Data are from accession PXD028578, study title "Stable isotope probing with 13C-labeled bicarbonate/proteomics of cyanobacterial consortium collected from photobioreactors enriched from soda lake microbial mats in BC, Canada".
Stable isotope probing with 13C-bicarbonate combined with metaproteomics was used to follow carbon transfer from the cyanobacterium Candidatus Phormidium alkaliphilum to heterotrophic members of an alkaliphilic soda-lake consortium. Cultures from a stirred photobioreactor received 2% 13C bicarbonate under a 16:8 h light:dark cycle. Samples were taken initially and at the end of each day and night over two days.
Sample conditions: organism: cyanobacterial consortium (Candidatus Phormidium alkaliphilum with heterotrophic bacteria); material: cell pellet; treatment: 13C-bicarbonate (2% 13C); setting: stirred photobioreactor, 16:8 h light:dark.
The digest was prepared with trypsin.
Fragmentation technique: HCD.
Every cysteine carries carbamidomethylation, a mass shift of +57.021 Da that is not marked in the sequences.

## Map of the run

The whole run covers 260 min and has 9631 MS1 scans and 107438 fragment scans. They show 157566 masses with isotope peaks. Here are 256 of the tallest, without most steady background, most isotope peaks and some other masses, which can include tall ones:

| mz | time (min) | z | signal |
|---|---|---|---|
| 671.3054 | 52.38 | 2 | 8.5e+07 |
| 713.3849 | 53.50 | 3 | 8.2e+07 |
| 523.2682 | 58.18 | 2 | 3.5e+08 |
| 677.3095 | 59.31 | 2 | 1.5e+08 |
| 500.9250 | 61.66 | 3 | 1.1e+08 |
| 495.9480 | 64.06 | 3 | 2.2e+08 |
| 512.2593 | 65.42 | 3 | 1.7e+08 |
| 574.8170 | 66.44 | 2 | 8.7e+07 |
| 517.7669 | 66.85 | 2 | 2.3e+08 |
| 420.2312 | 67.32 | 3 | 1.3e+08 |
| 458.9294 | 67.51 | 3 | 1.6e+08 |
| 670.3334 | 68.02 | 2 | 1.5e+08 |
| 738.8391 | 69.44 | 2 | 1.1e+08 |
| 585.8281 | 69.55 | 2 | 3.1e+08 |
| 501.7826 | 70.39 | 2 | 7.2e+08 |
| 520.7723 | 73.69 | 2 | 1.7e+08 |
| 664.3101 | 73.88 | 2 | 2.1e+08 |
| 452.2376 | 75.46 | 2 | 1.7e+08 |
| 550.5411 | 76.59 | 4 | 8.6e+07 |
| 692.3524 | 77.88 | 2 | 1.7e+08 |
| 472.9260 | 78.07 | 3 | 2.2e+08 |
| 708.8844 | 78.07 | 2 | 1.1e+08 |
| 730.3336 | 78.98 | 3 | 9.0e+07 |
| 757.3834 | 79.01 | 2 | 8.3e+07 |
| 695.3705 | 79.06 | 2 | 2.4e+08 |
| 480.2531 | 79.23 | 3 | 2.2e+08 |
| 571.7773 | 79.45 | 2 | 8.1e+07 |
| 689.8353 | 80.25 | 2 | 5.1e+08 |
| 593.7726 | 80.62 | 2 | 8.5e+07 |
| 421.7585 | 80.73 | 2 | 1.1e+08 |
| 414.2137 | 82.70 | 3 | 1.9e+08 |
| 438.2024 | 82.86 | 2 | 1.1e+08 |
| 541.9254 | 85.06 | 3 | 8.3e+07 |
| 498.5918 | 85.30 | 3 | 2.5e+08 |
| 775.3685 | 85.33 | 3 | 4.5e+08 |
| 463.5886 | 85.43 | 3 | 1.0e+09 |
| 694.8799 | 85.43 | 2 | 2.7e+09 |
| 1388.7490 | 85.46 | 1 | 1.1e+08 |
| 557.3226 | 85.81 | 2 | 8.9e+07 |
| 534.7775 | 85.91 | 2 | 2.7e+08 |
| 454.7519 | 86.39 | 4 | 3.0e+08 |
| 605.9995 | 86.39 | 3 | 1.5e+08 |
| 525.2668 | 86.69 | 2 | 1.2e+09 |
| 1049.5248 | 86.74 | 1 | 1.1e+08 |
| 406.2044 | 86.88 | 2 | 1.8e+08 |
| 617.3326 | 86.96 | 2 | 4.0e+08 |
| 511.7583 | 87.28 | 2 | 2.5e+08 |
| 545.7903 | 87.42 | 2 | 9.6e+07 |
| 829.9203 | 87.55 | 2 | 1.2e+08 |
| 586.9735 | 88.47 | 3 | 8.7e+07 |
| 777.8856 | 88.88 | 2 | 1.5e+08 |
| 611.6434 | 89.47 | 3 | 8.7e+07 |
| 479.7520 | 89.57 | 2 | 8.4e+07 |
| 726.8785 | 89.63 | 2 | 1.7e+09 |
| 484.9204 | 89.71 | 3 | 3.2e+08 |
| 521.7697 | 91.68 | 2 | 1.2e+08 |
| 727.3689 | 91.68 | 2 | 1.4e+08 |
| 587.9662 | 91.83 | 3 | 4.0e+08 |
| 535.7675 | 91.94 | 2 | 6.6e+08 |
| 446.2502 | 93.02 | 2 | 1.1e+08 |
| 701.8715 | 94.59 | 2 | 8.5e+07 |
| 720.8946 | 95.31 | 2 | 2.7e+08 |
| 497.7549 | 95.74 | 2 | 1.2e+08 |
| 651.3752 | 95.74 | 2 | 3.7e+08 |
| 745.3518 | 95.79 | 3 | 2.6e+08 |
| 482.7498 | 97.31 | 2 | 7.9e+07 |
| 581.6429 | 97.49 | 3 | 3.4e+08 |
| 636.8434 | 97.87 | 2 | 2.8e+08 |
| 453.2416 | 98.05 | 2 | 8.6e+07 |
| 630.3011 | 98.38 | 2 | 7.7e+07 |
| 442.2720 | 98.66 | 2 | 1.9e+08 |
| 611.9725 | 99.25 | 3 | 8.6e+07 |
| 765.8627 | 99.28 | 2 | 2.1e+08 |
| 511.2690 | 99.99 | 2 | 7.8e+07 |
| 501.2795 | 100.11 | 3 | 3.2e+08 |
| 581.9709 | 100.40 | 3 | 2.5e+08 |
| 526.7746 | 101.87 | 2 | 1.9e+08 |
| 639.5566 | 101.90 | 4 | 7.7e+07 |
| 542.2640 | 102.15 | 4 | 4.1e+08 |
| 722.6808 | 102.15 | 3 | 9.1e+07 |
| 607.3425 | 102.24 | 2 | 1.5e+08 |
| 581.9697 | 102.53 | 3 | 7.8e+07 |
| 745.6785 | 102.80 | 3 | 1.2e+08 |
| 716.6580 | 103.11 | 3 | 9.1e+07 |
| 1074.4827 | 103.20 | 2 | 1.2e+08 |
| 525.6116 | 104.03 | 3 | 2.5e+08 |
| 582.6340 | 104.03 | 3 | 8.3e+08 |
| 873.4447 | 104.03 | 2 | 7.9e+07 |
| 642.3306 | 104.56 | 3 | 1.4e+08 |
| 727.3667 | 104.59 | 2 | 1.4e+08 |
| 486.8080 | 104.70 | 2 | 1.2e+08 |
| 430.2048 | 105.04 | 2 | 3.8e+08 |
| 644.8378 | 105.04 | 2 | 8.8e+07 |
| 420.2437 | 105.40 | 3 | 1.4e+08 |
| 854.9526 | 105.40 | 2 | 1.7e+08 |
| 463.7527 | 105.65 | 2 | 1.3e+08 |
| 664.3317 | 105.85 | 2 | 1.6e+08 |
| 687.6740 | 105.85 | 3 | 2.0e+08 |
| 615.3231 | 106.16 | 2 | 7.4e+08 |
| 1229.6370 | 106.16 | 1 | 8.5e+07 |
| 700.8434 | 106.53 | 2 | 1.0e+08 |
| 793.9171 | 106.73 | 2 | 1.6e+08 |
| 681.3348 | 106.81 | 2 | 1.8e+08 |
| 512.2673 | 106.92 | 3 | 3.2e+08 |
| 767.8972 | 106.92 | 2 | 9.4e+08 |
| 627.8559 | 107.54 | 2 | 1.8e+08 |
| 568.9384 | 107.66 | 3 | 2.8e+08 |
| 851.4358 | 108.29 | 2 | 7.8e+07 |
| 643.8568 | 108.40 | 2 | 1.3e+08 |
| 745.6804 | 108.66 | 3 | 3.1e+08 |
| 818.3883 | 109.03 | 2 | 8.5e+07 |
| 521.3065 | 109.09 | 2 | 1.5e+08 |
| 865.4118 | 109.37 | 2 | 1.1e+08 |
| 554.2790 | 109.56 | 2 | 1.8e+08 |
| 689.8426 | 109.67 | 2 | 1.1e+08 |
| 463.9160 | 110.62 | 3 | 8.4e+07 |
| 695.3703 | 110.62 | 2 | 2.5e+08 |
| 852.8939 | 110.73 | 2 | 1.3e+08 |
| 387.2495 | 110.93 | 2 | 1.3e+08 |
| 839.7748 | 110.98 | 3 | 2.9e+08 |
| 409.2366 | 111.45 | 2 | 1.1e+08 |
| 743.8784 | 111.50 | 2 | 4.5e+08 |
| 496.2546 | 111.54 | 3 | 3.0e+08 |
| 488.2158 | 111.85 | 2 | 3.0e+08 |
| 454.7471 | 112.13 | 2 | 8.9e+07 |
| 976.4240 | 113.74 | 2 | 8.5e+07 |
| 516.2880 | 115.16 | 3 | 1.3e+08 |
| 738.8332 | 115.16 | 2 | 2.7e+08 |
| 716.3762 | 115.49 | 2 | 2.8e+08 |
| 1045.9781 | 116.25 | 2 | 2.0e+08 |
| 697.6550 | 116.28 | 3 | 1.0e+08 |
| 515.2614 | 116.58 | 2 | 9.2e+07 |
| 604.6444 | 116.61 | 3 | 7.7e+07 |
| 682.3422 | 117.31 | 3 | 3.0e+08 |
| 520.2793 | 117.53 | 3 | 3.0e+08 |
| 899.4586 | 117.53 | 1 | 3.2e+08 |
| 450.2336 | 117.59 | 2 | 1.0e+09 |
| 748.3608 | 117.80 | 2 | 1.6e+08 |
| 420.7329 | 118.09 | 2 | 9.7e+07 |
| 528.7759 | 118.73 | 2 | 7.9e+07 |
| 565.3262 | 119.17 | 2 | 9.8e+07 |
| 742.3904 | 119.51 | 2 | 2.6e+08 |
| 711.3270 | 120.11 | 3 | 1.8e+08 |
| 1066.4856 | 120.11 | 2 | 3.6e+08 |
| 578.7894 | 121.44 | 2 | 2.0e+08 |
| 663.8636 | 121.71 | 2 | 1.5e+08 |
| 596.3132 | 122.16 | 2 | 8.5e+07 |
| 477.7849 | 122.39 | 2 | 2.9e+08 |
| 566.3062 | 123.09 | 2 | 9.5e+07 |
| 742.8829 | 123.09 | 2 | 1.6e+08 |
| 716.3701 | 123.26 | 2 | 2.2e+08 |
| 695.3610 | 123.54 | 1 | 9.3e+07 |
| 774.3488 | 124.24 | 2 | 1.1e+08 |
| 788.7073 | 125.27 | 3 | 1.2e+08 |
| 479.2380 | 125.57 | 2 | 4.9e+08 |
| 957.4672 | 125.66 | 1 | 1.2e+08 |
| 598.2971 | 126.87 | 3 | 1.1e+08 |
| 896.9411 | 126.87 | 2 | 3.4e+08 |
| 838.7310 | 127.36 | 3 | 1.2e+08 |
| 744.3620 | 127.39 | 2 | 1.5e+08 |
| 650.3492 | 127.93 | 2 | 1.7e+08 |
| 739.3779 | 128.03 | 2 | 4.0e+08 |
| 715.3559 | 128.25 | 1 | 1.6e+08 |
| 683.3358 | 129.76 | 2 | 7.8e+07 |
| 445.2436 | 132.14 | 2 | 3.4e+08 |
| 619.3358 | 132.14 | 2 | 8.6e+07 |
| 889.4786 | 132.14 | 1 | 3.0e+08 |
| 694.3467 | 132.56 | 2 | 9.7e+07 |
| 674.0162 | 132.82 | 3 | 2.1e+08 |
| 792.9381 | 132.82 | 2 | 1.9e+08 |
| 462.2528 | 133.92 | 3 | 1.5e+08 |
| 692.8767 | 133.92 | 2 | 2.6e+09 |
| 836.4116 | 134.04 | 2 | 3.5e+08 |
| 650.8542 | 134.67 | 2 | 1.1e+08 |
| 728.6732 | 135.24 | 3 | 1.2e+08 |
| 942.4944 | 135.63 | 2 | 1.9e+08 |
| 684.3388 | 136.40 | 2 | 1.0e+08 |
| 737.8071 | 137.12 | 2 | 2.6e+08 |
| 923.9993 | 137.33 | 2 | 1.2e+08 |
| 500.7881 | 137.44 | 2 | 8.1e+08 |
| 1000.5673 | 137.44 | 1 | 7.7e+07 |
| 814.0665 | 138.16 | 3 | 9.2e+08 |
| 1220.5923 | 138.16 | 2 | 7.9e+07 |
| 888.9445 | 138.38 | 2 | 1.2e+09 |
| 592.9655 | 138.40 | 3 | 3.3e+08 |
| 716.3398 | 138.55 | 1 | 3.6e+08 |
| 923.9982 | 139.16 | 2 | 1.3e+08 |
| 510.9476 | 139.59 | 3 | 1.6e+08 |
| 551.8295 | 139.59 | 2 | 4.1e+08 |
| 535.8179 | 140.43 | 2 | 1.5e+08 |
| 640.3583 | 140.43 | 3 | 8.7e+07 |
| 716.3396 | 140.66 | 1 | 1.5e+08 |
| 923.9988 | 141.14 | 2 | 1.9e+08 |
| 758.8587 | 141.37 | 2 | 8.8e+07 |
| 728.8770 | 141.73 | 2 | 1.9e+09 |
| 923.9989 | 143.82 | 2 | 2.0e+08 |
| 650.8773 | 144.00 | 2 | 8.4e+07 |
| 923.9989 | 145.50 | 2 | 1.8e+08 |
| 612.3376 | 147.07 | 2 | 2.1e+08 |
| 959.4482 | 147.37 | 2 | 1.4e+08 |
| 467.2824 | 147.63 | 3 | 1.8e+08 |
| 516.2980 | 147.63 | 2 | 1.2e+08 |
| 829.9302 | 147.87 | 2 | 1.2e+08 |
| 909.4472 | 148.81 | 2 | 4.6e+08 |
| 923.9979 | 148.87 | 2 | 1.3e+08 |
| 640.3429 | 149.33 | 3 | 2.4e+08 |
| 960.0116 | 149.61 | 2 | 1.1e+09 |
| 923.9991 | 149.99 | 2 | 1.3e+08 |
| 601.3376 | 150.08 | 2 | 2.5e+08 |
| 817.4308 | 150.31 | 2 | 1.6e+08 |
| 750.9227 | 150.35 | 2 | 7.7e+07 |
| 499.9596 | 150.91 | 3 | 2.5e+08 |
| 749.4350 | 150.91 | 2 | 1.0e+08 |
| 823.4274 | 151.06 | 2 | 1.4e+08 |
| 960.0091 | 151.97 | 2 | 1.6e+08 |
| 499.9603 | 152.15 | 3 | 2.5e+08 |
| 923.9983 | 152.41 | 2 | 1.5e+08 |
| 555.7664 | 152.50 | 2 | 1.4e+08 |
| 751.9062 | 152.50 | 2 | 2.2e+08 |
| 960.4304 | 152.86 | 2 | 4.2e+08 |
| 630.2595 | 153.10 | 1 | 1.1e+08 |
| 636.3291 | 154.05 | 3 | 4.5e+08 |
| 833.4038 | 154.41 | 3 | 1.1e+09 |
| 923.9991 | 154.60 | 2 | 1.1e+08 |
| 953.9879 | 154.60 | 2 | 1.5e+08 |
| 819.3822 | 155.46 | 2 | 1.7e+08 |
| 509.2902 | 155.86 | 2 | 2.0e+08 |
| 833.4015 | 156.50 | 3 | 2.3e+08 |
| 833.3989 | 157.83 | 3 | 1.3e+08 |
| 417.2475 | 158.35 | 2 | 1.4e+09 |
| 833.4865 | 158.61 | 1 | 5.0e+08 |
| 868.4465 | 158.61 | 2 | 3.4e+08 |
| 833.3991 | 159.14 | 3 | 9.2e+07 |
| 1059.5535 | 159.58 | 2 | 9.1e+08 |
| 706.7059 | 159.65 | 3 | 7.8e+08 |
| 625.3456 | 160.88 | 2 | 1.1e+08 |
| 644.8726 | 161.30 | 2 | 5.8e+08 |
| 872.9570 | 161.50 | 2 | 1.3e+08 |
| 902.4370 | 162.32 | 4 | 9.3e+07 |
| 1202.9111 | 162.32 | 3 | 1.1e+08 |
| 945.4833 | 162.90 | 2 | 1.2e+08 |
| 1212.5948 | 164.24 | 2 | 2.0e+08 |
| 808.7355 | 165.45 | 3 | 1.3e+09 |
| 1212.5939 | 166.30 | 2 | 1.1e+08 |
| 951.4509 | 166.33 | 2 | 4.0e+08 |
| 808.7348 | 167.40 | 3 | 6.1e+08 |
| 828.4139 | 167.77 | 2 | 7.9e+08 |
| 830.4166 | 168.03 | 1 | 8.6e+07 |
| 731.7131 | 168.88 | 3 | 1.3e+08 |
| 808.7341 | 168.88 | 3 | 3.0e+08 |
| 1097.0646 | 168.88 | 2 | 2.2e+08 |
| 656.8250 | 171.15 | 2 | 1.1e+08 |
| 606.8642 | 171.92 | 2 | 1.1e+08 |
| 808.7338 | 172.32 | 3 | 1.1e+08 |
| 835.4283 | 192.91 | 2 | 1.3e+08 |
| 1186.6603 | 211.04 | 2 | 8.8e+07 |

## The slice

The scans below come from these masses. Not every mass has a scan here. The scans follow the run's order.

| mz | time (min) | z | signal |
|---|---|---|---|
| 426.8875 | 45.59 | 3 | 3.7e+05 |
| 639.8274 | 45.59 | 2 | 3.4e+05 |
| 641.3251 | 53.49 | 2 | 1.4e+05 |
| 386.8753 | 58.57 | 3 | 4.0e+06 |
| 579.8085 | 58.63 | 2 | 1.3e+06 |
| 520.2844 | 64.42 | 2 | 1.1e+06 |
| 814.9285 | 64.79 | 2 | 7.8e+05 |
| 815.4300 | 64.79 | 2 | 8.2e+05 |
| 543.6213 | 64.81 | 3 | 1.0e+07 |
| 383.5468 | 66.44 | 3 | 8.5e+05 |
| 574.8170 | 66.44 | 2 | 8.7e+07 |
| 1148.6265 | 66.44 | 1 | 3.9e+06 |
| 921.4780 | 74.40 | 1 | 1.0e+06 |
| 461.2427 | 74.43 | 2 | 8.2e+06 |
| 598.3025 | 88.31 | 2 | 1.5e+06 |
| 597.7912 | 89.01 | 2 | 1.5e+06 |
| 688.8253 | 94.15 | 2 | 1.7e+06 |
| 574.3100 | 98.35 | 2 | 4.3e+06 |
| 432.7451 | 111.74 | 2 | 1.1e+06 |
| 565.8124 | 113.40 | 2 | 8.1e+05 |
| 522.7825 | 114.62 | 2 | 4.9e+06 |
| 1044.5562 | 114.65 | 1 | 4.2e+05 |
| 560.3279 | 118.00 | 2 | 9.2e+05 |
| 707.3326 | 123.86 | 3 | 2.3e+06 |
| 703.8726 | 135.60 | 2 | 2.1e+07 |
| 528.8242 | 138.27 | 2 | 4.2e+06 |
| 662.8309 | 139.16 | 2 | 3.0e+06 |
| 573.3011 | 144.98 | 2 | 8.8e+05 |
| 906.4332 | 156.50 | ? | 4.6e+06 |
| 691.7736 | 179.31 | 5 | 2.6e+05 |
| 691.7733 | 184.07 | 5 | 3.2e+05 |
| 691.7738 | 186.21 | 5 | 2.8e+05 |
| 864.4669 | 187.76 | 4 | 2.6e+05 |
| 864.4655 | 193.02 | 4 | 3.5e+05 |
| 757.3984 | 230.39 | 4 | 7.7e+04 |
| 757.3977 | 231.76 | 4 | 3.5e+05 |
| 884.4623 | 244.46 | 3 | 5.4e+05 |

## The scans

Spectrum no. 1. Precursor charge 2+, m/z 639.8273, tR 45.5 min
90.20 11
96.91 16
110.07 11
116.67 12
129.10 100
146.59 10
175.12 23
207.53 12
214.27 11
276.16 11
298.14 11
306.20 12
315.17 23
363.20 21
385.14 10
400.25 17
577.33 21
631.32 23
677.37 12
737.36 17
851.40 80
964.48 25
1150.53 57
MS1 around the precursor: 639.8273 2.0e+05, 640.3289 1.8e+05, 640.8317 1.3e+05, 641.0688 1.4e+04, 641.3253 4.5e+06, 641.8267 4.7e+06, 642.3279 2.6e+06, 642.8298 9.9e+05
Best hit: KGEINCTISTR
Probability correct: 99%
Matched peaks: y1 = 175.12 | y2 = 276.16 | y3 = 363.20 | y5 = 577.33 | y6 = 737.36 | y7 = 851.40 | y8 = 964.48 | y10 = 1150.53 | b3 = 315.17 | b3-NH3 = 298.14 | prec-NH3++ = 631.32

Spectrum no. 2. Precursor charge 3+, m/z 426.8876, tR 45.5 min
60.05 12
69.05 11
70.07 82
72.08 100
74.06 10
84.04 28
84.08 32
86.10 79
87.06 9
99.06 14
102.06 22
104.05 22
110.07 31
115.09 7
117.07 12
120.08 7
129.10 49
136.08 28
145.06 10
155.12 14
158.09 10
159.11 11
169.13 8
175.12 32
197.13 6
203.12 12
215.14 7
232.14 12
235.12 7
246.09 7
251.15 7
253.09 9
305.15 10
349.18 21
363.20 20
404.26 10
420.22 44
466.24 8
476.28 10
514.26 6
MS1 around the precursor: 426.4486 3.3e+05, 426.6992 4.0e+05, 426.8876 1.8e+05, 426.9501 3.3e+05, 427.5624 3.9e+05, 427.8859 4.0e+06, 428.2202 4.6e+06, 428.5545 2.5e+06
Best hit: KGEINCTISTR
Probability correct: 90%
Matched peaks: y1 = 175.12 | y3 = 363.20 | y4 = 476.28 | y1-NH3 = 158.09 | imm. S = 60.05 | imm. T = 74.06 | imm. E-H2O = 84.04 | imm. K-NH3 = 84.08 | imm. L/I = 86.10 | imm. N = 87.06 | imm. E = 102.06

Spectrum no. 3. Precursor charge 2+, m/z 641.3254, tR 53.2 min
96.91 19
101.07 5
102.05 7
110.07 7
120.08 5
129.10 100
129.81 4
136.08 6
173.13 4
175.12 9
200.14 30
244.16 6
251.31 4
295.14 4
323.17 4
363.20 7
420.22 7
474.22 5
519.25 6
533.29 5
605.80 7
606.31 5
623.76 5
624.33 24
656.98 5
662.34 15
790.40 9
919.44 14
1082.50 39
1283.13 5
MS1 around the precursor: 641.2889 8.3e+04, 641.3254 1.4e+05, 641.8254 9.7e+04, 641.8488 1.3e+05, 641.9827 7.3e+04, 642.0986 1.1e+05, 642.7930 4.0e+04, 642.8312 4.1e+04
Best hit: AKYEQELASSR
Probability correct: 99%
Matched peaks: y1 = 175.12 | y4 = 420.22 | y5 = 533.29 | y6 = 662.34 | y7 = 790.40 | y8 = 919.44 | y9 = 1082.50 | y10++ = 605.80 | b2 = 200.14 | b3 = 363.20 | b4-H2O = 474.22 | imm. Q = 101.07 | imm. E = 102.05 | imm. Y = 136.08

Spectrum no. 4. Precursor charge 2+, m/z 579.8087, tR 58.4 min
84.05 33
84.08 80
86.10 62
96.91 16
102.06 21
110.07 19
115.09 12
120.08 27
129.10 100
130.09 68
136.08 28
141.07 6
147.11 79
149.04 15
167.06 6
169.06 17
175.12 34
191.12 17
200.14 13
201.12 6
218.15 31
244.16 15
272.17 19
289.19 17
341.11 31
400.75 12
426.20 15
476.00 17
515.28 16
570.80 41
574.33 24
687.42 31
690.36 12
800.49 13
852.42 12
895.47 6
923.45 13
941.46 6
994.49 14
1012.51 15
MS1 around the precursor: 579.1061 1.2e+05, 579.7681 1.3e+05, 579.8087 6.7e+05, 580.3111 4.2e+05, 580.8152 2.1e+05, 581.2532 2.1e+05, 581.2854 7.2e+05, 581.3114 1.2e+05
Best hit: EGGDIIREAAK
Probability correct: 99%
Matched peaks: y1 = 147.11 | y2 = 218.15 | y3 = 289.19 | y5 = 574.33 | y6 = 687.42 | y7 = 800.49 | y7++ = 400.75 | y10++ = 515.28 | b9 = 941.46 | b10 = 1012.51 | y1-H2O = 129.10 | y1-NH3 = 130.09 | y2-H2O = 200.14 | y2-NH3 = 201.12 | b2-H2O = 169.06 | b4-H2O = 341.11 | b8-H2O = 852.42 | b9-H2O = 923.45 | b10-H2O = 994.49 | a1 = 102.06 | prec-H2O++ = 570.80 | imm. E-H2O = 84.05 | imm. K-NH3 = 84.08 | imm. L/I = 86.10

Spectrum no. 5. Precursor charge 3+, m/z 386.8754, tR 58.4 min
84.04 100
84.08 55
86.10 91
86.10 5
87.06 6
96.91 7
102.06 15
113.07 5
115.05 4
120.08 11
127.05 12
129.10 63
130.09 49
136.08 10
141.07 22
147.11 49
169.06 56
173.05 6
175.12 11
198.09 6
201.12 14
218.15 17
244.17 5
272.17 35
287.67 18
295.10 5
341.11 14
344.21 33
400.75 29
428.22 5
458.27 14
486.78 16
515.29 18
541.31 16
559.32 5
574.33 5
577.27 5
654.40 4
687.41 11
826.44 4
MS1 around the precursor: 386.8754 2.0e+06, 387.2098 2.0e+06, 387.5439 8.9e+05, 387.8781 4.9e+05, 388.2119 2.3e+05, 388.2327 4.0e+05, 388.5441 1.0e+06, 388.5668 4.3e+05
The same neutral mass as scan 4, in a different charge state and at about the same time. Recurring here: scan 4's y1, y2, y5, y6, y7++ and y10++.
Best hit: EGGDIIREAAK
Probability correct: 99%
Matched peaks: y1 = 147.11 | y2 = 218.15 | y5 = 574.33 | y5++ = 287.67 | y6 = 687.41 | y6++ = 344.21 | y7++ = 400.75 | y8++ = 458.27 | y9++ = 486.78 | y10++ = 515.29 | y1-H2O = 129.10 | y1-NH3 = 130.09 | y2-NH3 = 201.12 | b2-H2O = 169.06 | b4-H2O = 341.11 | a1 = 102.06 | int GG-CO = 87.06 | int GG = 115.05 | int GD = 173.05 | int REAA = 428.22 | imm. E-H2O = 84.04 | imm. K-NH3 = 84.08 | imm. L/I = 86.10

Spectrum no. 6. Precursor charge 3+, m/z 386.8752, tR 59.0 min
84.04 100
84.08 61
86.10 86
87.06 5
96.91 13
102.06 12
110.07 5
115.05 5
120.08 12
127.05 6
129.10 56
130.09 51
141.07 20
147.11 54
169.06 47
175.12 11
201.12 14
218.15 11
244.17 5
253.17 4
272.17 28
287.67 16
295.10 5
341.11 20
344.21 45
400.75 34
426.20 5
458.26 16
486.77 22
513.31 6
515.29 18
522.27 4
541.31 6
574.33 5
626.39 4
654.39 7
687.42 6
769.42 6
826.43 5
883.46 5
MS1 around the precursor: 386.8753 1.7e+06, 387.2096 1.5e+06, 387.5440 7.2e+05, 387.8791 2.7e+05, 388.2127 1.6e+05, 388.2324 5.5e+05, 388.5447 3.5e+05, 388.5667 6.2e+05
The same precursor as scan 5. Recurring here: scan 5's y5, y5++, y6, y6++, y7++, y8++, y9++ and y10++.
Best hit: EGGDIIREAAK
Probability correct: 99%
Matched peaks: y1 = 147.11 | y2 = 218.15 | y5 = 574.33 | y5++ = 287.67 | y6 = 687.42 | y6++ = 344.21 | y7++ = 400.75 | y8++ = 458.26 | y9++ = 486.77 | y10++ = 515.29 | y1-H2O = 129.10 | y1-NH3 = 130.09 | y2-NH3 = 201.12 | b2-H2O = 169.06 | b4-H2O = 341.11 | a1 = 102.06 | int GG-CO = 87.06 | int GG = 115.05 | imm. E-H2O = 84.04 | imm. K-NH3 = 84.08 | imm. L/I = 86.10

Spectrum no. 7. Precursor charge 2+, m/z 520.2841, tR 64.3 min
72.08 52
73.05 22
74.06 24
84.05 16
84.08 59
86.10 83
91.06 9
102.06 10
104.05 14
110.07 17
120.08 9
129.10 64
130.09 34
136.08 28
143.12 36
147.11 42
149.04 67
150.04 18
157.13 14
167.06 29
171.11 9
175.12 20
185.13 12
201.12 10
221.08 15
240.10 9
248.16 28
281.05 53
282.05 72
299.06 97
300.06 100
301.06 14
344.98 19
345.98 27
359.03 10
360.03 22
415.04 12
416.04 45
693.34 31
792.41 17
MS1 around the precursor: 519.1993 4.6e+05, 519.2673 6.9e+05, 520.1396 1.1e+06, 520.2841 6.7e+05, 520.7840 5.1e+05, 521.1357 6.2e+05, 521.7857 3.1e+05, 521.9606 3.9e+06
Best hit: MYRIEVTK
Probability correct: 90%
Matched peaks: y1 = 147.11 | y2 = 248.16 | b5 = 693.34 | b6 = 792.41 | y1-H2O = 129.10 | y1-NH3 = 130.09 | imm. V = 72.08 | imm. T = 74.06 | imm. E-H2O = 84.05 | imm. K-NH3 = 84.08 | imm. L/I = 86.10 | imm. E = 102.06 | imm. M = 104.05 | imm. Y = 136.08

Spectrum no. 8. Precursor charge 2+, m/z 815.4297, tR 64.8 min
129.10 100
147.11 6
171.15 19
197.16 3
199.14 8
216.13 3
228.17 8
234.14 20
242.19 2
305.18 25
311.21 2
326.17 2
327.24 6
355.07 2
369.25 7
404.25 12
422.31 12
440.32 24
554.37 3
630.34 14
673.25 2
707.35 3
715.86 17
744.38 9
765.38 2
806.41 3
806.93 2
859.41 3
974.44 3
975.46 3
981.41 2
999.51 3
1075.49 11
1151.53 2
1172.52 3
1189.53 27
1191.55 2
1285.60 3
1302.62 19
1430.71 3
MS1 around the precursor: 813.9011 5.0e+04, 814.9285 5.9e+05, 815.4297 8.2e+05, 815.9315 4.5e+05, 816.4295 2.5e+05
Best hit: VVKLNTDDNPEVASK as its M+1 isotope
Probability correct: 99%
Matched peaks: y1 = 147.11 | y2 = 234.14 | y3 = 305.18 | y4 = 404.25 | y6 = 630.34 | y7 = 744.38 | y8 = 859.41 | y9 = 974.44 | y10 = 1075.49 | y11 = 1189.53 | y12 = 1302.62 | y13 = 1430.71 | y13++ = 715.86 | y14++ = 765.38 | b2 = 199.14 | b3 = 327.24 | b4 = 440.32 | b5 = 554.37 | b9 = 999.51 | y1-H2O = 129.10 | y2-H2O = 216.13 | y12-NH3 = 1285.60 | y13-NH3++ = 707.35 | b4-H2O = 422.31 | a2 = 171.15 | prec-NH3++ = 806.41 | int VK = 228.17 | int KL = 242.19 | int PEV = 326.17

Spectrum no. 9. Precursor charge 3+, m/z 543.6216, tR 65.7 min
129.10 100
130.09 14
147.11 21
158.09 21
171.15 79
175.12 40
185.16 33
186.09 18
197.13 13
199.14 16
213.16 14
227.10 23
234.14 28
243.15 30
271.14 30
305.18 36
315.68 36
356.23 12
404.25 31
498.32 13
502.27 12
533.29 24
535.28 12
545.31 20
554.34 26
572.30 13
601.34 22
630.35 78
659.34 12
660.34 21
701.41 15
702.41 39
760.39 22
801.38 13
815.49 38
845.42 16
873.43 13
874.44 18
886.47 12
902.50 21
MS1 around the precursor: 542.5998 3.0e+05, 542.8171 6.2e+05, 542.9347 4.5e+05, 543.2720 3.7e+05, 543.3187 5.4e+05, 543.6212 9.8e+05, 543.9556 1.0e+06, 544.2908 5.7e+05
Best hit: VVKLNTDDNPEVASK
Probability correct: 99%
Matched peaks: y1 = 147.11 | y2 = 234.14 | y3 = 305.18 | y4 = 404.25 | y5 = 533.29 | y6 = 630.35 | y6++ = 315.68 | b2 = 199.14 | y1-H2O = 129.10 | y1-NH3 = 130.09 | a2 = 171.15 | int KLN = 356.23

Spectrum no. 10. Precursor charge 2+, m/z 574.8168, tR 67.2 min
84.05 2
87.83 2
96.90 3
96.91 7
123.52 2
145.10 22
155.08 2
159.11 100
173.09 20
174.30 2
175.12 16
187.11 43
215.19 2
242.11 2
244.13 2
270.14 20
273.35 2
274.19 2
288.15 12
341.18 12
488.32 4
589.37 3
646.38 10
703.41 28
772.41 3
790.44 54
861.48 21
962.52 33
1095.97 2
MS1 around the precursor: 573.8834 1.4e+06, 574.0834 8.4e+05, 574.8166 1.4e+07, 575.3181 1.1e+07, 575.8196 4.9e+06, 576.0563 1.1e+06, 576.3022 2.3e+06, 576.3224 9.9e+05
Best hit: SVTASGGTTLVR
Probability correct: 99%
Matched peaks: y1 = 175.12 | y2 = 274.19 | y4 = 488.32 | y5 = 589.37 | y6 = 646.38 | y7 = 703.41 | y8 = 790.44 | y9 = 861.48 | y10 = 962.52 | b2 = 187.11 | b3 = 288.15 | b3-H2O = 270.14 | b4-H2O = 341.18 | a2 = 159.11 | int TA-CO = 145.10 | int TA-H2O = 155.08 | int TA = 173.09

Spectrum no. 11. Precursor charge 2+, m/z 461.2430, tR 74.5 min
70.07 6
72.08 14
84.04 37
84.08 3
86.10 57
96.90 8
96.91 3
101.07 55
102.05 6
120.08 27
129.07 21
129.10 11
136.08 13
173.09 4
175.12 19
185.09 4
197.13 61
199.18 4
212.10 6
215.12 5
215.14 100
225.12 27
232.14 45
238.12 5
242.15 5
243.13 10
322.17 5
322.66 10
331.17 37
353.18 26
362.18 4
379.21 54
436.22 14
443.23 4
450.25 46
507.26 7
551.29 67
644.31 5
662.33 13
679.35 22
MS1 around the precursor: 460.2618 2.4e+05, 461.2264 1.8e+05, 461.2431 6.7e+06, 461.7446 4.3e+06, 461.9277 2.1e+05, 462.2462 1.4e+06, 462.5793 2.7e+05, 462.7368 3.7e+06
Best hit: EIQTAFGR
Probability correct: 99%
Matched peaks: y1 = 175.12 | y2 = 232.14 | y3 = 379.21 | y4 = 450.25 | y5 = 551.29 | y6 = 679.35 | b2 = 243.13 | y3-NH3 = 362.18 | y6-NH3 = 662.33 | y6-H2O++ = 331.17 | b2-H2O = 225.12 | b3-H2O = 353.18 | a1 = 102.05 | a2 = 215.14 | int TA = 173.09 | int IQ = 242.15 | imm. E-H2O = 84.04 | imm. L/I = 86.10 | imm. Q = 101.07 | imm. F = 120.08

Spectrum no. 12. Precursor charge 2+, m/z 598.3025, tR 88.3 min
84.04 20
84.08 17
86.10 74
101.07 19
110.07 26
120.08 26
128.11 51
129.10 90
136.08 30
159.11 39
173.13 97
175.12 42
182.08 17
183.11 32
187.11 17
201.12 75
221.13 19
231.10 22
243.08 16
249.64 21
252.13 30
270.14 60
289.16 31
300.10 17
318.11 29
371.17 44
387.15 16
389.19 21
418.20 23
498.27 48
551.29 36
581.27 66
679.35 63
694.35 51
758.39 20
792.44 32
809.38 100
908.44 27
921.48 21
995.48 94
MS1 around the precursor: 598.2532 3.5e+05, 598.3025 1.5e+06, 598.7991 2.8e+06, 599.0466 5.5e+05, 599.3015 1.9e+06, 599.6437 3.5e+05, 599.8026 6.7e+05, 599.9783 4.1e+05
Best hit: VTSVDLYEGGR
Probability correct: 99%
Matched peaks: y1 = 175.12 | y3 = 289.16 | y4 = 418.20 | y5 = 581.27 | y6 = 694.35 | y7 = 809.38 | y8 = 908.44 | y9 = 995.48 | b2 = 201.12 | b2-H2O = 183.11 | b3-H2O = 270.14 | a2 = 173.13 | int SV-CO = 159.11 | int SV = 187.11 | imm. E-H2O = 84.04 | imm. L/I = 86.10 | imm. Y = 136.08

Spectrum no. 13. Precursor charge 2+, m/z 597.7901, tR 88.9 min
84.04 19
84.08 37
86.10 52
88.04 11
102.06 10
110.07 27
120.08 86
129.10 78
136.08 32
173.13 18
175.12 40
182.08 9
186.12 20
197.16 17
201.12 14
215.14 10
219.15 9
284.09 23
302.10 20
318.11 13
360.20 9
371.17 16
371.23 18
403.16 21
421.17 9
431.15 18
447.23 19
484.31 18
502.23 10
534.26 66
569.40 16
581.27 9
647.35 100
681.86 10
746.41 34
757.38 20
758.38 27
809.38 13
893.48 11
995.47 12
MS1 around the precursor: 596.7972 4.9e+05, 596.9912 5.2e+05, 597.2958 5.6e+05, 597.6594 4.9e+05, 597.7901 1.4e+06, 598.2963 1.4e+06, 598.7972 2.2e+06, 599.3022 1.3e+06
Best hit: EGDFVLSSGQR
Probability correct: 99%
Matched peaks: y1 = 175.12 | y3 = 360.20 | y4 = 447.23 | y5 = 534.26 | y6 = 647.35 | y7 = 746.41 | y8 = 893.48 | b3 = 302.10 | b3-H2O = 284.09 | b4-H2O = 431.15 | a1 = 102.06 | int LS-CO = 173.13 | int LS = 201.12 | imm. E-H2O = 84.04 | imm. L/I = 86.10 | imm. D = 88.04 | imm. F = 120.08

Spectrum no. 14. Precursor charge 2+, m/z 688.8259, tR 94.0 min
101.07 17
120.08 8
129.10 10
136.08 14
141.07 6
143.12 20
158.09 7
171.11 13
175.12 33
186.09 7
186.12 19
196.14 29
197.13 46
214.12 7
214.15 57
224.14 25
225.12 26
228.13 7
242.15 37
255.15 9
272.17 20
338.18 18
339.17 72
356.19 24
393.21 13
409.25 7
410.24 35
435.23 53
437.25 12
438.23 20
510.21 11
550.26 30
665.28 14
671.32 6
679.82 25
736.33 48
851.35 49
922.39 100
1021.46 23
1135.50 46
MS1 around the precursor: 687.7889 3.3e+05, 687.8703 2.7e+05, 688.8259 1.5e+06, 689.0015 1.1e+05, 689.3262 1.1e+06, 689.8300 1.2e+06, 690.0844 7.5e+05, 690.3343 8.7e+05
Best hit: QLNVADADDYPR
Probability correct: 99%
Matched peaks: y1 = 175.12 | y2 = 272.17 | y3 = 435.23 | y4 = 550.26 | y5 = 665.28 | y6 = 736.33 | y7 = 851.35 | y8 = 922.39 | y9 = 1021.46 | y10 = 1135.50 | b2 = 242.15 | b3 = 356.19 | y1-NH3 = 158.09 | y2-NH3 = 255.15 | b2-H2O = 224.14 | b2-NH3 = 225.12 | b3-H2O = 338.18 | b3-NH3 = 339.17 | b4-H2O = 437.25 | b4-NH3 = 438.23 | a1 = 101.07 | a2 = 214.15 | prec-H2O++ = 679.82 | int VA-CO = 143.12 | int VA = 171.11 | int NV-CO = 186.12 | int NV = 214.12 | int LN = 228.13 | imm. Y = 136.08

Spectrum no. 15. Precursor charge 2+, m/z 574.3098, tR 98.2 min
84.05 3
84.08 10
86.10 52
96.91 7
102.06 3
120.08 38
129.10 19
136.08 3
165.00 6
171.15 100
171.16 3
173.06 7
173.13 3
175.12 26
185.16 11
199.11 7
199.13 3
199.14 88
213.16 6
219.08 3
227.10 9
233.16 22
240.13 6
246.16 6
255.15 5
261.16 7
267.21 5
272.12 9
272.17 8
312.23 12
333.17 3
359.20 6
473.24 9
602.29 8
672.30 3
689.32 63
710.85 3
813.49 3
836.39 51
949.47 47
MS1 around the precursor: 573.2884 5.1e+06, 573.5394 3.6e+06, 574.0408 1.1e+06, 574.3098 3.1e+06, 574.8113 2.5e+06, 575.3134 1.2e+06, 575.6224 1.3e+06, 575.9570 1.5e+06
Best hit: VVLFSENSPR
Probability correct: 99%
Matched peaks: y1 = 175.12 | y2 = 272.17 | y3 = 359.20 | y4 = 473.24 | y5 = 602.29 | y6 = 689.32 | y7 = 836.39 | y8 = 949.47 | b2 = 199.14 | b3 = 312.23 | y2-NH3 = 255.15 | y6-NH3 = 672.30 | a2 = 171.15 | int VL-CO = 185.16 | int VL = 213.16 | int LF-CO = 233.16 | int LF = 261.16 | imm. E-H2O = 84.05 | imm. L/I = 86.10 | imm. E = 102.06 | imm. F = 120.08

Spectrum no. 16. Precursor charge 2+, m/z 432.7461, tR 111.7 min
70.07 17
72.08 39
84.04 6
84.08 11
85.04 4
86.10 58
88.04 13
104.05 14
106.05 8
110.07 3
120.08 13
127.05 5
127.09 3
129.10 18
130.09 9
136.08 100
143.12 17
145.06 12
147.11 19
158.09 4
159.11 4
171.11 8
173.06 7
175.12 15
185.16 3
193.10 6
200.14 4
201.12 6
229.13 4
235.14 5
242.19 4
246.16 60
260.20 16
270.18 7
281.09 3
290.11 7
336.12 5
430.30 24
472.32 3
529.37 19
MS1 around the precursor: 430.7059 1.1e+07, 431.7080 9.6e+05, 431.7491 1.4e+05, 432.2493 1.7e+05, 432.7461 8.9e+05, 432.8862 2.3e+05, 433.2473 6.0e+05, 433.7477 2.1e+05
Best hit: DGYVGILK
Probability correct: 99%
Matched peaks: y1 = 147.11 | y2 = 260.20 | y4 = 430.30 | y5 = 529.37 | b2 = 173.06 | b3 = 336.12 | y1-H2O = 129.10 | y1-NH3 = 130.09 | y2-H2O = 242.19 | a1 = 88.04 | a2 = 145.06 | int GI-CO = 143.12 | int GI = 171.11 | int VGI = 270.18 | imm. V = 72.08 | imm. K-NH3 = 84.08 | imm. L/I = 86.10 | imm. Y = 136.08

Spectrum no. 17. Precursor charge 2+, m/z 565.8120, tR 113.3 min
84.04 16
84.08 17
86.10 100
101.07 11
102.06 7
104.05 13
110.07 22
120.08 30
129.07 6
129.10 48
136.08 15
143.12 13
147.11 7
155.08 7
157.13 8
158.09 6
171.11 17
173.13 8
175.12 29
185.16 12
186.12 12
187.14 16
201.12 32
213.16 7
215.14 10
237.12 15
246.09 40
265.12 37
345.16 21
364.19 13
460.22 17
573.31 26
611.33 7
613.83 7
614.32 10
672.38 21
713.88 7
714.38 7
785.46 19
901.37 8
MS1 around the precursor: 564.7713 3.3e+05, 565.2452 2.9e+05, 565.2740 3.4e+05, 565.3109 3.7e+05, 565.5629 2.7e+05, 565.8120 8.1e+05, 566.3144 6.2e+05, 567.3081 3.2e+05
Best hit: MNVLVIGNGGR as its M+1 isotope
Probability correct: 90%
Matched peaks: y1 = 175.12 | y5 = 460.22 | y6 = 573.31 | y7 = 672.38 | y8 = 785.46 | b2 = 246.09 | b3 = 345.16 | y1-NH3 = 158.09 | int IG-CO = 143.12 | int IG = 171.11 | int VL-CO = 185.16 | int VL = 213.16 | imm. L/I = 86.10 | imm. M = 104.05

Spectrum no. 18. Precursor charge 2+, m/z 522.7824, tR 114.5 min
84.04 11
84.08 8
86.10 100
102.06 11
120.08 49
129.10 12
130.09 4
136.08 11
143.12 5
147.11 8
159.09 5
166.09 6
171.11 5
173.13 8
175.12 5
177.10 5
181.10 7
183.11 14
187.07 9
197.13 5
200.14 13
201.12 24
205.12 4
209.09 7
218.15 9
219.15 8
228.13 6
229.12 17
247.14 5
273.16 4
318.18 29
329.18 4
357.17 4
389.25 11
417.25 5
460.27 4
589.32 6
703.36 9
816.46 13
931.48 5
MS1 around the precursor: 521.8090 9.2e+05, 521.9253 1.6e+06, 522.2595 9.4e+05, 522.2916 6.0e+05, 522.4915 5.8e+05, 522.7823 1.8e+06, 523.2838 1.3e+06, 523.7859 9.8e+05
Best hit: LDLNELEAK
Probability correct: 99%
Matched peaks: y1 = 147.11 | y2 = 218.15 | y4 = 460.27 | y5 = 589.32 | y6 = 703.36 | y8 = 931.48 | b2 = 229.12 | y1-H2O = 129.10 | y1-NH3 = 130.09 | y2-H2O = 200.14 | y3-H2O = 329.18 | a2 = 201.12 | int LN = 228.13 | int LNE = 357.17 | imm. E-H2O = 84.04 | imm. K-NH3 = 84.08 | imm. L/I = 86.10 | imm. E = 102.06

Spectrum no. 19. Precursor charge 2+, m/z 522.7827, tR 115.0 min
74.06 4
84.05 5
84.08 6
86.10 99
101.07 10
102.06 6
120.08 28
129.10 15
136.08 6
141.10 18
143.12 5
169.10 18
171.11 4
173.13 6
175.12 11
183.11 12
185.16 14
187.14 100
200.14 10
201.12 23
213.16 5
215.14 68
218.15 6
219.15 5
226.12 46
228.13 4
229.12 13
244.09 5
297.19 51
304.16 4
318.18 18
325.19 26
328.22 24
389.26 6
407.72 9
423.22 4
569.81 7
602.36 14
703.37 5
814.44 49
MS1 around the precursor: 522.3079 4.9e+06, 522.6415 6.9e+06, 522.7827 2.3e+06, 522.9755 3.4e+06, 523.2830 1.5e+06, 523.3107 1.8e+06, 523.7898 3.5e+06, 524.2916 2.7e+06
Same precursor as scan 18. Recurring here: scan 18's b2, y2 and y6.
Best hit: LDLNELEAK
Probability correct: 90%
Matched peaks: y2 = 218.15 | y6 = 703.37 | b2 = 229.12 | y1-H2O = 129.10 | y2-H2O = 200.14 | a2 = 201.12 | imm. E-H2O = 84.05 | imm. K-NH3 = 84.08 | imm. L/I = 86.10 | imm. E = 102.06

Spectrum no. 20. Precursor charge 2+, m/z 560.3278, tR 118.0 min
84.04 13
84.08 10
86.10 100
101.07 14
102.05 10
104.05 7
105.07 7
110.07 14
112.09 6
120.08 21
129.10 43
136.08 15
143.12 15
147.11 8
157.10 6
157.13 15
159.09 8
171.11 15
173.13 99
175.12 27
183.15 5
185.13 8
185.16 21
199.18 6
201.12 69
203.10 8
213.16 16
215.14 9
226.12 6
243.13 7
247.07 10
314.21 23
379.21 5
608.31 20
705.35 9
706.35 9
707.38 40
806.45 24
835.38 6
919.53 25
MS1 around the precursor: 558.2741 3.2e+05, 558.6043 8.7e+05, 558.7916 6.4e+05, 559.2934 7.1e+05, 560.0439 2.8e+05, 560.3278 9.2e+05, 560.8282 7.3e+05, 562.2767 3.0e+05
Best hit: TVLVVTQGFR
Probability correct: 99%
Matched peaks: y1 = 175.12 | y3 = 379.21 | y5 = 608.31 | y6 = 707.38 | y7 = 806.45 | y8 = 919.53 | b2 = 201.12 | b3 = 314.21 | a2 = 173.13 | int VL-CO = 185.16 | int VL = 213.16 | imm. Q-NH3 = 84.04 | imm. L/I = 86.10 | imm. Q = 101.07 | imm. R-NH3 = 112.09 | imm. F = 120.08

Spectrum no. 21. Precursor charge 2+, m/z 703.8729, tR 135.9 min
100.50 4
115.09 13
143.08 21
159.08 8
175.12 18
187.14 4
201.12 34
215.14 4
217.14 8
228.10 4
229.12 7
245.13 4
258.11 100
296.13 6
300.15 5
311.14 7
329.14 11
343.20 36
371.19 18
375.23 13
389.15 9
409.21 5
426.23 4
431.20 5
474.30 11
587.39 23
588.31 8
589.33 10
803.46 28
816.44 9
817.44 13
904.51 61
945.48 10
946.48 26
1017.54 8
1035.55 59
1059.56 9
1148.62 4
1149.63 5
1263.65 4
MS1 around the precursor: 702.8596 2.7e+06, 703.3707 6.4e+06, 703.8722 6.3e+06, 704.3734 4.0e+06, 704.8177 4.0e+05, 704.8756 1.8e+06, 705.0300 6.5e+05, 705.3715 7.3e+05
Best hit: unidentified

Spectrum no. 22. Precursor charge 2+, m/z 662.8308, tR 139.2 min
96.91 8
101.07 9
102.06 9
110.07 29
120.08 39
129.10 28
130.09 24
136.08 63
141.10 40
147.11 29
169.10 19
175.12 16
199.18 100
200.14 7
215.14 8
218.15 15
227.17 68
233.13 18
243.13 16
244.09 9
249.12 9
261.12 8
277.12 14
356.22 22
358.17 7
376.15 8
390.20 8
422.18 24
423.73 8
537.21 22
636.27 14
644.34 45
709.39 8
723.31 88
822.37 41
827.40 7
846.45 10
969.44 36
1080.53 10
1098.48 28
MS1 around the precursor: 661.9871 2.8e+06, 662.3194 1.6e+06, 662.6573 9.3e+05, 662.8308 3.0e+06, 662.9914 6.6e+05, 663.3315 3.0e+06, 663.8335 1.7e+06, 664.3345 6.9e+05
Best hit: LLEFVSVDSCR
Probability correct: 99%
Matched peaks: y1 = 175.12 | y3 = 422.18 | y4 = 537.21 | y5 = 636.27 | y6 = 723.31 | y7 = 822.37 | y8 = 969.44 | y9 = 1098.48 | b2 = 227.17 | b3 = 356.22 | a2 = 199.18 | int LE-CO = 215.14 | int LE = 243.13 | int EF-CO = 249.12 | int EF = 277.12 | int LEF = 390.20 | imm. E = 102.06 | imm. F = 120.08

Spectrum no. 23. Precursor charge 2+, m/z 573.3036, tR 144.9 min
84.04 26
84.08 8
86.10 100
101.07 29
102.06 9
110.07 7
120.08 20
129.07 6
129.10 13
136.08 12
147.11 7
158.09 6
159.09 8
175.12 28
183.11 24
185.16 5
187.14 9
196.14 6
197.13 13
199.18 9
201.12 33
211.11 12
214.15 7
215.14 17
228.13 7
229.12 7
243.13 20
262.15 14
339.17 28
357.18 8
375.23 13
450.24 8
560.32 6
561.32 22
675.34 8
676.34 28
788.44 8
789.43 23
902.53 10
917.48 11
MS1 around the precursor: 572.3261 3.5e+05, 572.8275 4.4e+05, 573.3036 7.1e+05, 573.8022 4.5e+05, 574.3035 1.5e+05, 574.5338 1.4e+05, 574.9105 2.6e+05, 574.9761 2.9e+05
Best hit: EVQLDWLSR
Probability correct: 99%
Matched peaks: y1 = 175.12 | y2 = 262.15 | y3 = 375.23 | y4 = 561.32 | y5 = 676.34 | y6 = 789.43 | y7 = 917.48 | b2 = 229.12 | b3 = 357.18 | y1-NH3 = 158.09 | y7-H2O++ = 450.24 | b2-H2O = 211.11 | b3-H2O = 339.17 | a1 = 102.06 | a2 = 201.12 | int VQ = 228.13 | imm. E-H2O = 84.04 | imm. L/I = 86.10 | imm. Q = 101.07 | imm. W = 159.09

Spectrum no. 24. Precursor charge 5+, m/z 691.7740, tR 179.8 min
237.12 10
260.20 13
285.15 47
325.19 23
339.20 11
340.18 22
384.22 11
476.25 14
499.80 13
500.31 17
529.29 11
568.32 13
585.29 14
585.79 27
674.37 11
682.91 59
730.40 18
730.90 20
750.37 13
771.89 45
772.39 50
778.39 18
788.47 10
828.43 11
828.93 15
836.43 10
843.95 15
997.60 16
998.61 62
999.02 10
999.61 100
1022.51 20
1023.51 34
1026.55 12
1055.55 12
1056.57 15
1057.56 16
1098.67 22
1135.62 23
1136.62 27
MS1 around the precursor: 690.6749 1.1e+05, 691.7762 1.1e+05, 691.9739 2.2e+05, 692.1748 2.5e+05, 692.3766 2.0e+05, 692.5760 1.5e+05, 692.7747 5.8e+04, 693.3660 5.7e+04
Best hit: no peptide assigned

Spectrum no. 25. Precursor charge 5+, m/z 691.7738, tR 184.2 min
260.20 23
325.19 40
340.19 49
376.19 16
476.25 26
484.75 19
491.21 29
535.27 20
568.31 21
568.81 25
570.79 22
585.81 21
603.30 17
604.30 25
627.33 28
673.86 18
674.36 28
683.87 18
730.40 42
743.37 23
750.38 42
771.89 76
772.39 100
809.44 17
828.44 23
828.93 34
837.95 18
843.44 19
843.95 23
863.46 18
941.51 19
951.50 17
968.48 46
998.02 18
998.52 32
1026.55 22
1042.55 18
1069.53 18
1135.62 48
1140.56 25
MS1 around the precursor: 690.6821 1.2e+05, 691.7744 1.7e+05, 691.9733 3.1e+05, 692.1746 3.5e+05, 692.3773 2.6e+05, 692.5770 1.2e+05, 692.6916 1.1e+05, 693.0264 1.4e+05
Best hit: not identified

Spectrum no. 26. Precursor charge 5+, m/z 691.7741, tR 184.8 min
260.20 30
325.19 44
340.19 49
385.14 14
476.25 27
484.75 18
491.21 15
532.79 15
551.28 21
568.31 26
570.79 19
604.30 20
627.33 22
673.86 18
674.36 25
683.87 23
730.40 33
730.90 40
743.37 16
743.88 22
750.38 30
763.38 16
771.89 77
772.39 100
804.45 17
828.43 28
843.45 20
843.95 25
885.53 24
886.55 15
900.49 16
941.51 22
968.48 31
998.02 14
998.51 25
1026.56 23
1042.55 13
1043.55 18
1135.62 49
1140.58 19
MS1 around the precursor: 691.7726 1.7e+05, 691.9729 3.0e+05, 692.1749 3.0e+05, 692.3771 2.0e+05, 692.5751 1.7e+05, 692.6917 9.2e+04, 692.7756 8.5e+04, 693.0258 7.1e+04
Best hit: no reliable match

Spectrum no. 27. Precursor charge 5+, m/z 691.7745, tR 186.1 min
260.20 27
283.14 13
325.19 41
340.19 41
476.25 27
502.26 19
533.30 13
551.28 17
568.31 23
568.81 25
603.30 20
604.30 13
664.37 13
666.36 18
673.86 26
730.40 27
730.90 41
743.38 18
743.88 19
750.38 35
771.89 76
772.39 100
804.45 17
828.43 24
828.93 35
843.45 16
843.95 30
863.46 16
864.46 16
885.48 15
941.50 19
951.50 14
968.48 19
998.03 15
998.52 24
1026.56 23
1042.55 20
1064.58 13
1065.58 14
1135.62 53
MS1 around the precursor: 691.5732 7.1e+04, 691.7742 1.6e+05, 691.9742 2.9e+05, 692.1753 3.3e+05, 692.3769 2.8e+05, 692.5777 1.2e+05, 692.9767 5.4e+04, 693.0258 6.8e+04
Best hit: no confident match

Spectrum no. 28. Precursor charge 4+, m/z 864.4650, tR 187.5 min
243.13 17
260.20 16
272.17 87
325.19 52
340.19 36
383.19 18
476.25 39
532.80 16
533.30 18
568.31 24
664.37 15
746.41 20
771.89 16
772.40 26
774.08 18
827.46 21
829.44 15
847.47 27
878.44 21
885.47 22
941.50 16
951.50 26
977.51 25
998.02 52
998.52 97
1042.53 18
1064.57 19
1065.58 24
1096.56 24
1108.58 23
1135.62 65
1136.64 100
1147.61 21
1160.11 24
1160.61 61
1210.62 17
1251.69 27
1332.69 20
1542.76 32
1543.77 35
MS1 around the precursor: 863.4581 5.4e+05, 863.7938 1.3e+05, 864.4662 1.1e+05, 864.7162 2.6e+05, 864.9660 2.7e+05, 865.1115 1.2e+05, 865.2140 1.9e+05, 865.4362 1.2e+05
Best hit: KHSEATLNALAPNLPE(+14.02)LVGGSADLTHSNLTELK
Probability correct: 35%
Matched peaks: y2 = 260.20 | y8 = 941.50 | y9 = 1042.53 | y15 = 1542.76 | y15++ = 771.89 | y19++ = 998.02 | y22++ = 1160.11 | b10 = 1065.58 | b10++ = 533.30 | b28+++ = 951.50 | y15++ isotope = 772.40 | y19++ isotope = 998.52 | y22++ isotope = 1160.61 | y15 isotope = 1543.77

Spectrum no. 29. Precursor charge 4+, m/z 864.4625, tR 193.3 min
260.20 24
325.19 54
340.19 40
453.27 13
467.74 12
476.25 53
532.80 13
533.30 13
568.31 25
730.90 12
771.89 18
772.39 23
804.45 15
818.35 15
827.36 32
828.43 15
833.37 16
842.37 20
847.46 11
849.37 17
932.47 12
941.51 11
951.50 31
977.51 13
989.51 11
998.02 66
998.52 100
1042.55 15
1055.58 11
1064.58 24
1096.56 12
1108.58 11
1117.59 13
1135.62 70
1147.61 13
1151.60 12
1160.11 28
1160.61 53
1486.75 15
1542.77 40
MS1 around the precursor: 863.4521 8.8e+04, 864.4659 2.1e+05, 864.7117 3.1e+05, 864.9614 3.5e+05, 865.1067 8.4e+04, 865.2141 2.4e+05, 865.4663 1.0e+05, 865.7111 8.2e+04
Best hit: KHSEATLNALAPNLPE(+14.02)LVGGSADLTHSNLTELK
Probability correct: 30%
Matched peaks: y2 = 260.20 | y7 = 804.45 | y8 = 941.51 | y9 = 1042.55 | y15 = 1542.77 | y15++ = 771.89 | y19++ = 998.02 | y22++ = 1160.11 | b14++ = 730.90 | b28+++ = 951.50 | y19-NH3++ = 989.51 | y22-NH3++ = 1151.60 | b9-H2O++ = 467.74 | int PNL = 325.19 | int PE(+14.02)LV = 453.27 | y15++ isotope = 772.39 | y19++ isotope = 998.52 | y22++ isotope = 1160.61

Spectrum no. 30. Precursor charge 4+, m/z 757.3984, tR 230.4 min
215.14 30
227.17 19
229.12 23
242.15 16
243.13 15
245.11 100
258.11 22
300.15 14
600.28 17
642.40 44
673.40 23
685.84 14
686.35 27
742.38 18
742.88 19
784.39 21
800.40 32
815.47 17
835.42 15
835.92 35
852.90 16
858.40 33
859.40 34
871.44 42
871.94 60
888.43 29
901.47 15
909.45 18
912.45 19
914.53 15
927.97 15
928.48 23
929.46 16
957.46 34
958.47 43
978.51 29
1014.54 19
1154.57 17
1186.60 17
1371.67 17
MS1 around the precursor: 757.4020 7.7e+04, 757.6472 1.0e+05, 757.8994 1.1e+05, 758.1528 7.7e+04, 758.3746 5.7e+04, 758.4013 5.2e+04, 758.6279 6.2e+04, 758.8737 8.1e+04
Best hit: KEWGVEEVITLAADLGQGDELEPIREK as its M+2 isotope
Probability correct: 35%
Could also be: KEWGVEEVITLAADLGQ(+0.98)GDELEPIREK as its M+1 isotope (confidence 20%)
The 1 Da shift has two readings: isotope or deamidation.
Matched peaks (best match): y5 = 642.40 | y12++ = 685.84 | y13++ = 742.38 | y15++ = 835.42 | b7 = 858.40 | b8 = 957.46 | b10-NH3 = 1154.57 | y12++ isotope = 686.35 | y13++ isotope = 742.88 | y15++ isotope = 835.92 | b7 isotope = 859.40 | b8 isotope = 958.47

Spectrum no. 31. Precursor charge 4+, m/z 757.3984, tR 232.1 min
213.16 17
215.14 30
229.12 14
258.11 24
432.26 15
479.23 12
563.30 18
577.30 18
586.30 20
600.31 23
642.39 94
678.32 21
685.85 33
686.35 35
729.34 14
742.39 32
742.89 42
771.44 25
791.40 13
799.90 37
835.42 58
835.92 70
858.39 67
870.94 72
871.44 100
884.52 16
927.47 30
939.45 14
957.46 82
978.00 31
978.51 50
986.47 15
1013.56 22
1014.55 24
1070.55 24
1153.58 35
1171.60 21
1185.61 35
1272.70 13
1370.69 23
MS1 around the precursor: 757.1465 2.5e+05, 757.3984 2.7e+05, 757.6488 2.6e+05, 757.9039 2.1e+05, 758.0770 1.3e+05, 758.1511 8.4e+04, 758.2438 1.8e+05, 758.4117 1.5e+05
Best hit: KEWGVEEVITLAADLGQGDELEPIREK as its M+2 isotope
Probability correct: 99%
Matched peaks: y3 = 432.26 | y5 = 642.39 | y6 = 771.44 | y7 = 884.52 | y8 = 1013.56 | y10 = 1185.61 | y12 = 1370.69 | y12++ = 685.85 | y13++ = 742.39 | y14++ = 799.90 | y15++ = 835.42 | y16++ = 870.94 | y17++ = 927.47 | y18++ = 978.00 | b5 = 600.31 | b6 = 729.34 | b7 = 858.39 | b8 = 957.46 | b8++ = 479.23 | b9 = 1070.55 | b10 = 1171.60 | b10++ = 586.30 | y14-NH3++ = 791.40 | b8-H2O = 939.45 | b10-H2O = 1153.58 | b10-H2O++ = 577.30 | int VI = 213.16 | int IT = 215.14 | int VE = 229.12 | int AAD = 258.11 | y12++ isotope = 686.35 | y13++ isotope = 742.89 | y15++ isotope = 835.92 | y16++ isotope = 871.44 | y18++ isotope = 978.51

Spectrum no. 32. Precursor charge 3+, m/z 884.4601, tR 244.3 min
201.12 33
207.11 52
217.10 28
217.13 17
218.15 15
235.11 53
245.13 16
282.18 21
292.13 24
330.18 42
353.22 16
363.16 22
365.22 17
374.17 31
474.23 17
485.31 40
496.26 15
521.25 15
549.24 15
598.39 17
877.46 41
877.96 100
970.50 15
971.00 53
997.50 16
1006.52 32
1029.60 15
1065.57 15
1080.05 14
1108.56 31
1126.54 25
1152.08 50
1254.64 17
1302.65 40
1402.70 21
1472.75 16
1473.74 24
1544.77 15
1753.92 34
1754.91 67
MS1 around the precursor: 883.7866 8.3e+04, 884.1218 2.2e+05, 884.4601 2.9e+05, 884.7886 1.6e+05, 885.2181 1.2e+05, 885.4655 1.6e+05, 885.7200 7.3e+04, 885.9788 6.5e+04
Best hit: FSLSGFAWPLAAFKEITTGEMFAK as its M+2 isotope
Probability correct: 90%
Matched peaks: y2 = 218.15 | y3 = 365.22 | y4 = 496.26 | y9 = 997.50 | y10 = 1126.54 | y11 = 1254.64 | y13 = 1472.75 | y16 = 1753.92 | y16++ = 877.46 | y17++ = 970.50 | b2 = 235.11 | y2-NH3 = 201.12 | b2-H2O = 217.10 | b3-H2O = 330.18 | b5-H2O = 474.23 | a2 = 207.11 | int PLA = 282.18 | int SGF = 292.13 | int PLAA = 353.22 | int SGFA = 363.16 | y16++ isotope = 877.96 | y17++ isotope = 971.00 | y16 isotope = 1754.91

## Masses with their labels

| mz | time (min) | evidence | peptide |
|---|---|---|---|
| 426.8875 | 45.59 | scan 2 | KGEINCTISTR |
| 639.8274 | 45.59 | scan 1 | KGEINCTISTR |
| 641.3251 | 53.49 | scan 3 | AKYEQELASSR |
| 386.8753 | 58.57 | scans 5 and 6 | EGGDIIREAAK |
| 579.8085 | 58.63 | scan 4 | EGGDIIREAAK |
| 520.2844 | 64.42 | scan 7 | MYRIEVTK |
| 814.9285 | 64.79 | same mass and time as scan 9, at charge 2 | VVKLNTDDNPEVASK |
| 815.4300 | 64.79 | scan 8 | VVKLNTDDNPEVASK as its M+1 isotope |
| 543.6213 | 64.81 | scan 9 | VVKLNTDDNPEVASK |
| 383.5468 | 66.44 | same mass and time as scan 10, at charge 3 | SVTASGGTTLVR |
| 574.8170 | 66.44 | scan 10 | SVTASGGTTLVR |
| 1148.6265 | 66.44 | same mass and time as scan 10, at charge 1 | SVTASGGTTLVR |
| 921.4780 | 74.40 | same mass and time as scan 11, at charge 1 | EIQTAFGR |
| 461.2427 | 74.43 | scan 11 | EIQTAFGR |
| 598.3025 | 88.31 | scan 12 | VTSVDLYEGGR |
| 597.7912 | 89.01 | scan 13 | EGDFVLSSGQR |
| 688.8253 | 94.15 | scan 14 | QLNVADADDYPR |
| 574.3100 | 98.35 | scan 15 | VVLFSENSPR |
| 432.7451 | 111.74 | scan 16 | DGYVGILK |
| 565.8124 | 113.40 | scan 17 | MNVLVIGNGGR as its M+1 isotope |
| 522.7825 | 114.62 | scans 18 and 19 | LDLNELEAK |
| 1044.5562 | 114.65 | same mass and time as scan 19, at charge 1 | LDLNELEAK |
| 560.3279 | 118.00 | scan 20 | TVLVVTQGFR |
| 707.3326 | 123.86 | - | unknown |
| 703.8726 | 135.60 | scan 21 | unknown |
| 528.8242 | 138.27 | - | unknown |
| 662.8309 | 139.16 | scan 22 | LLEFVSVDSCR |
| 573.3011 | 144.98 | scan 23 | EVQLDWLSR |
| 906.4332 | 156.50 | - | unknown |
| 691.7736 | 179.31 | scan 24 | unknown |
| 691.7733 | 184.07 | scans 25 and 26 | unknown |
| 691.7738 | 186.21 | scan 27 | unknown |
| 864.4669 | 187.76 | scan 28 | KHSEATLNALAPNLPE(+14.02)LVGGSADLTHSNLTELK (only a guess) |
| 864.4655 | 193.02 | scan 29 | KHSEATLNALAPNLPE(+14.02)LVGGSADLTHSNLTELK (only a guess) |
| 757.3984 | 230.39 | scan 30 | KEWGVEEVITLAADLGQGDELEPIREK as its M+2 isotope (only a guess) |
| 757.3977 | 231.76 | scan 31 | KEWGVEEVITLAADLGQGDELEPIREK as its M+2 isotope |
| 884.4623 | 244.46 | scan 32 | FSLSGFAWPLAAFKEITTGEMFAK as its M+2 isotope |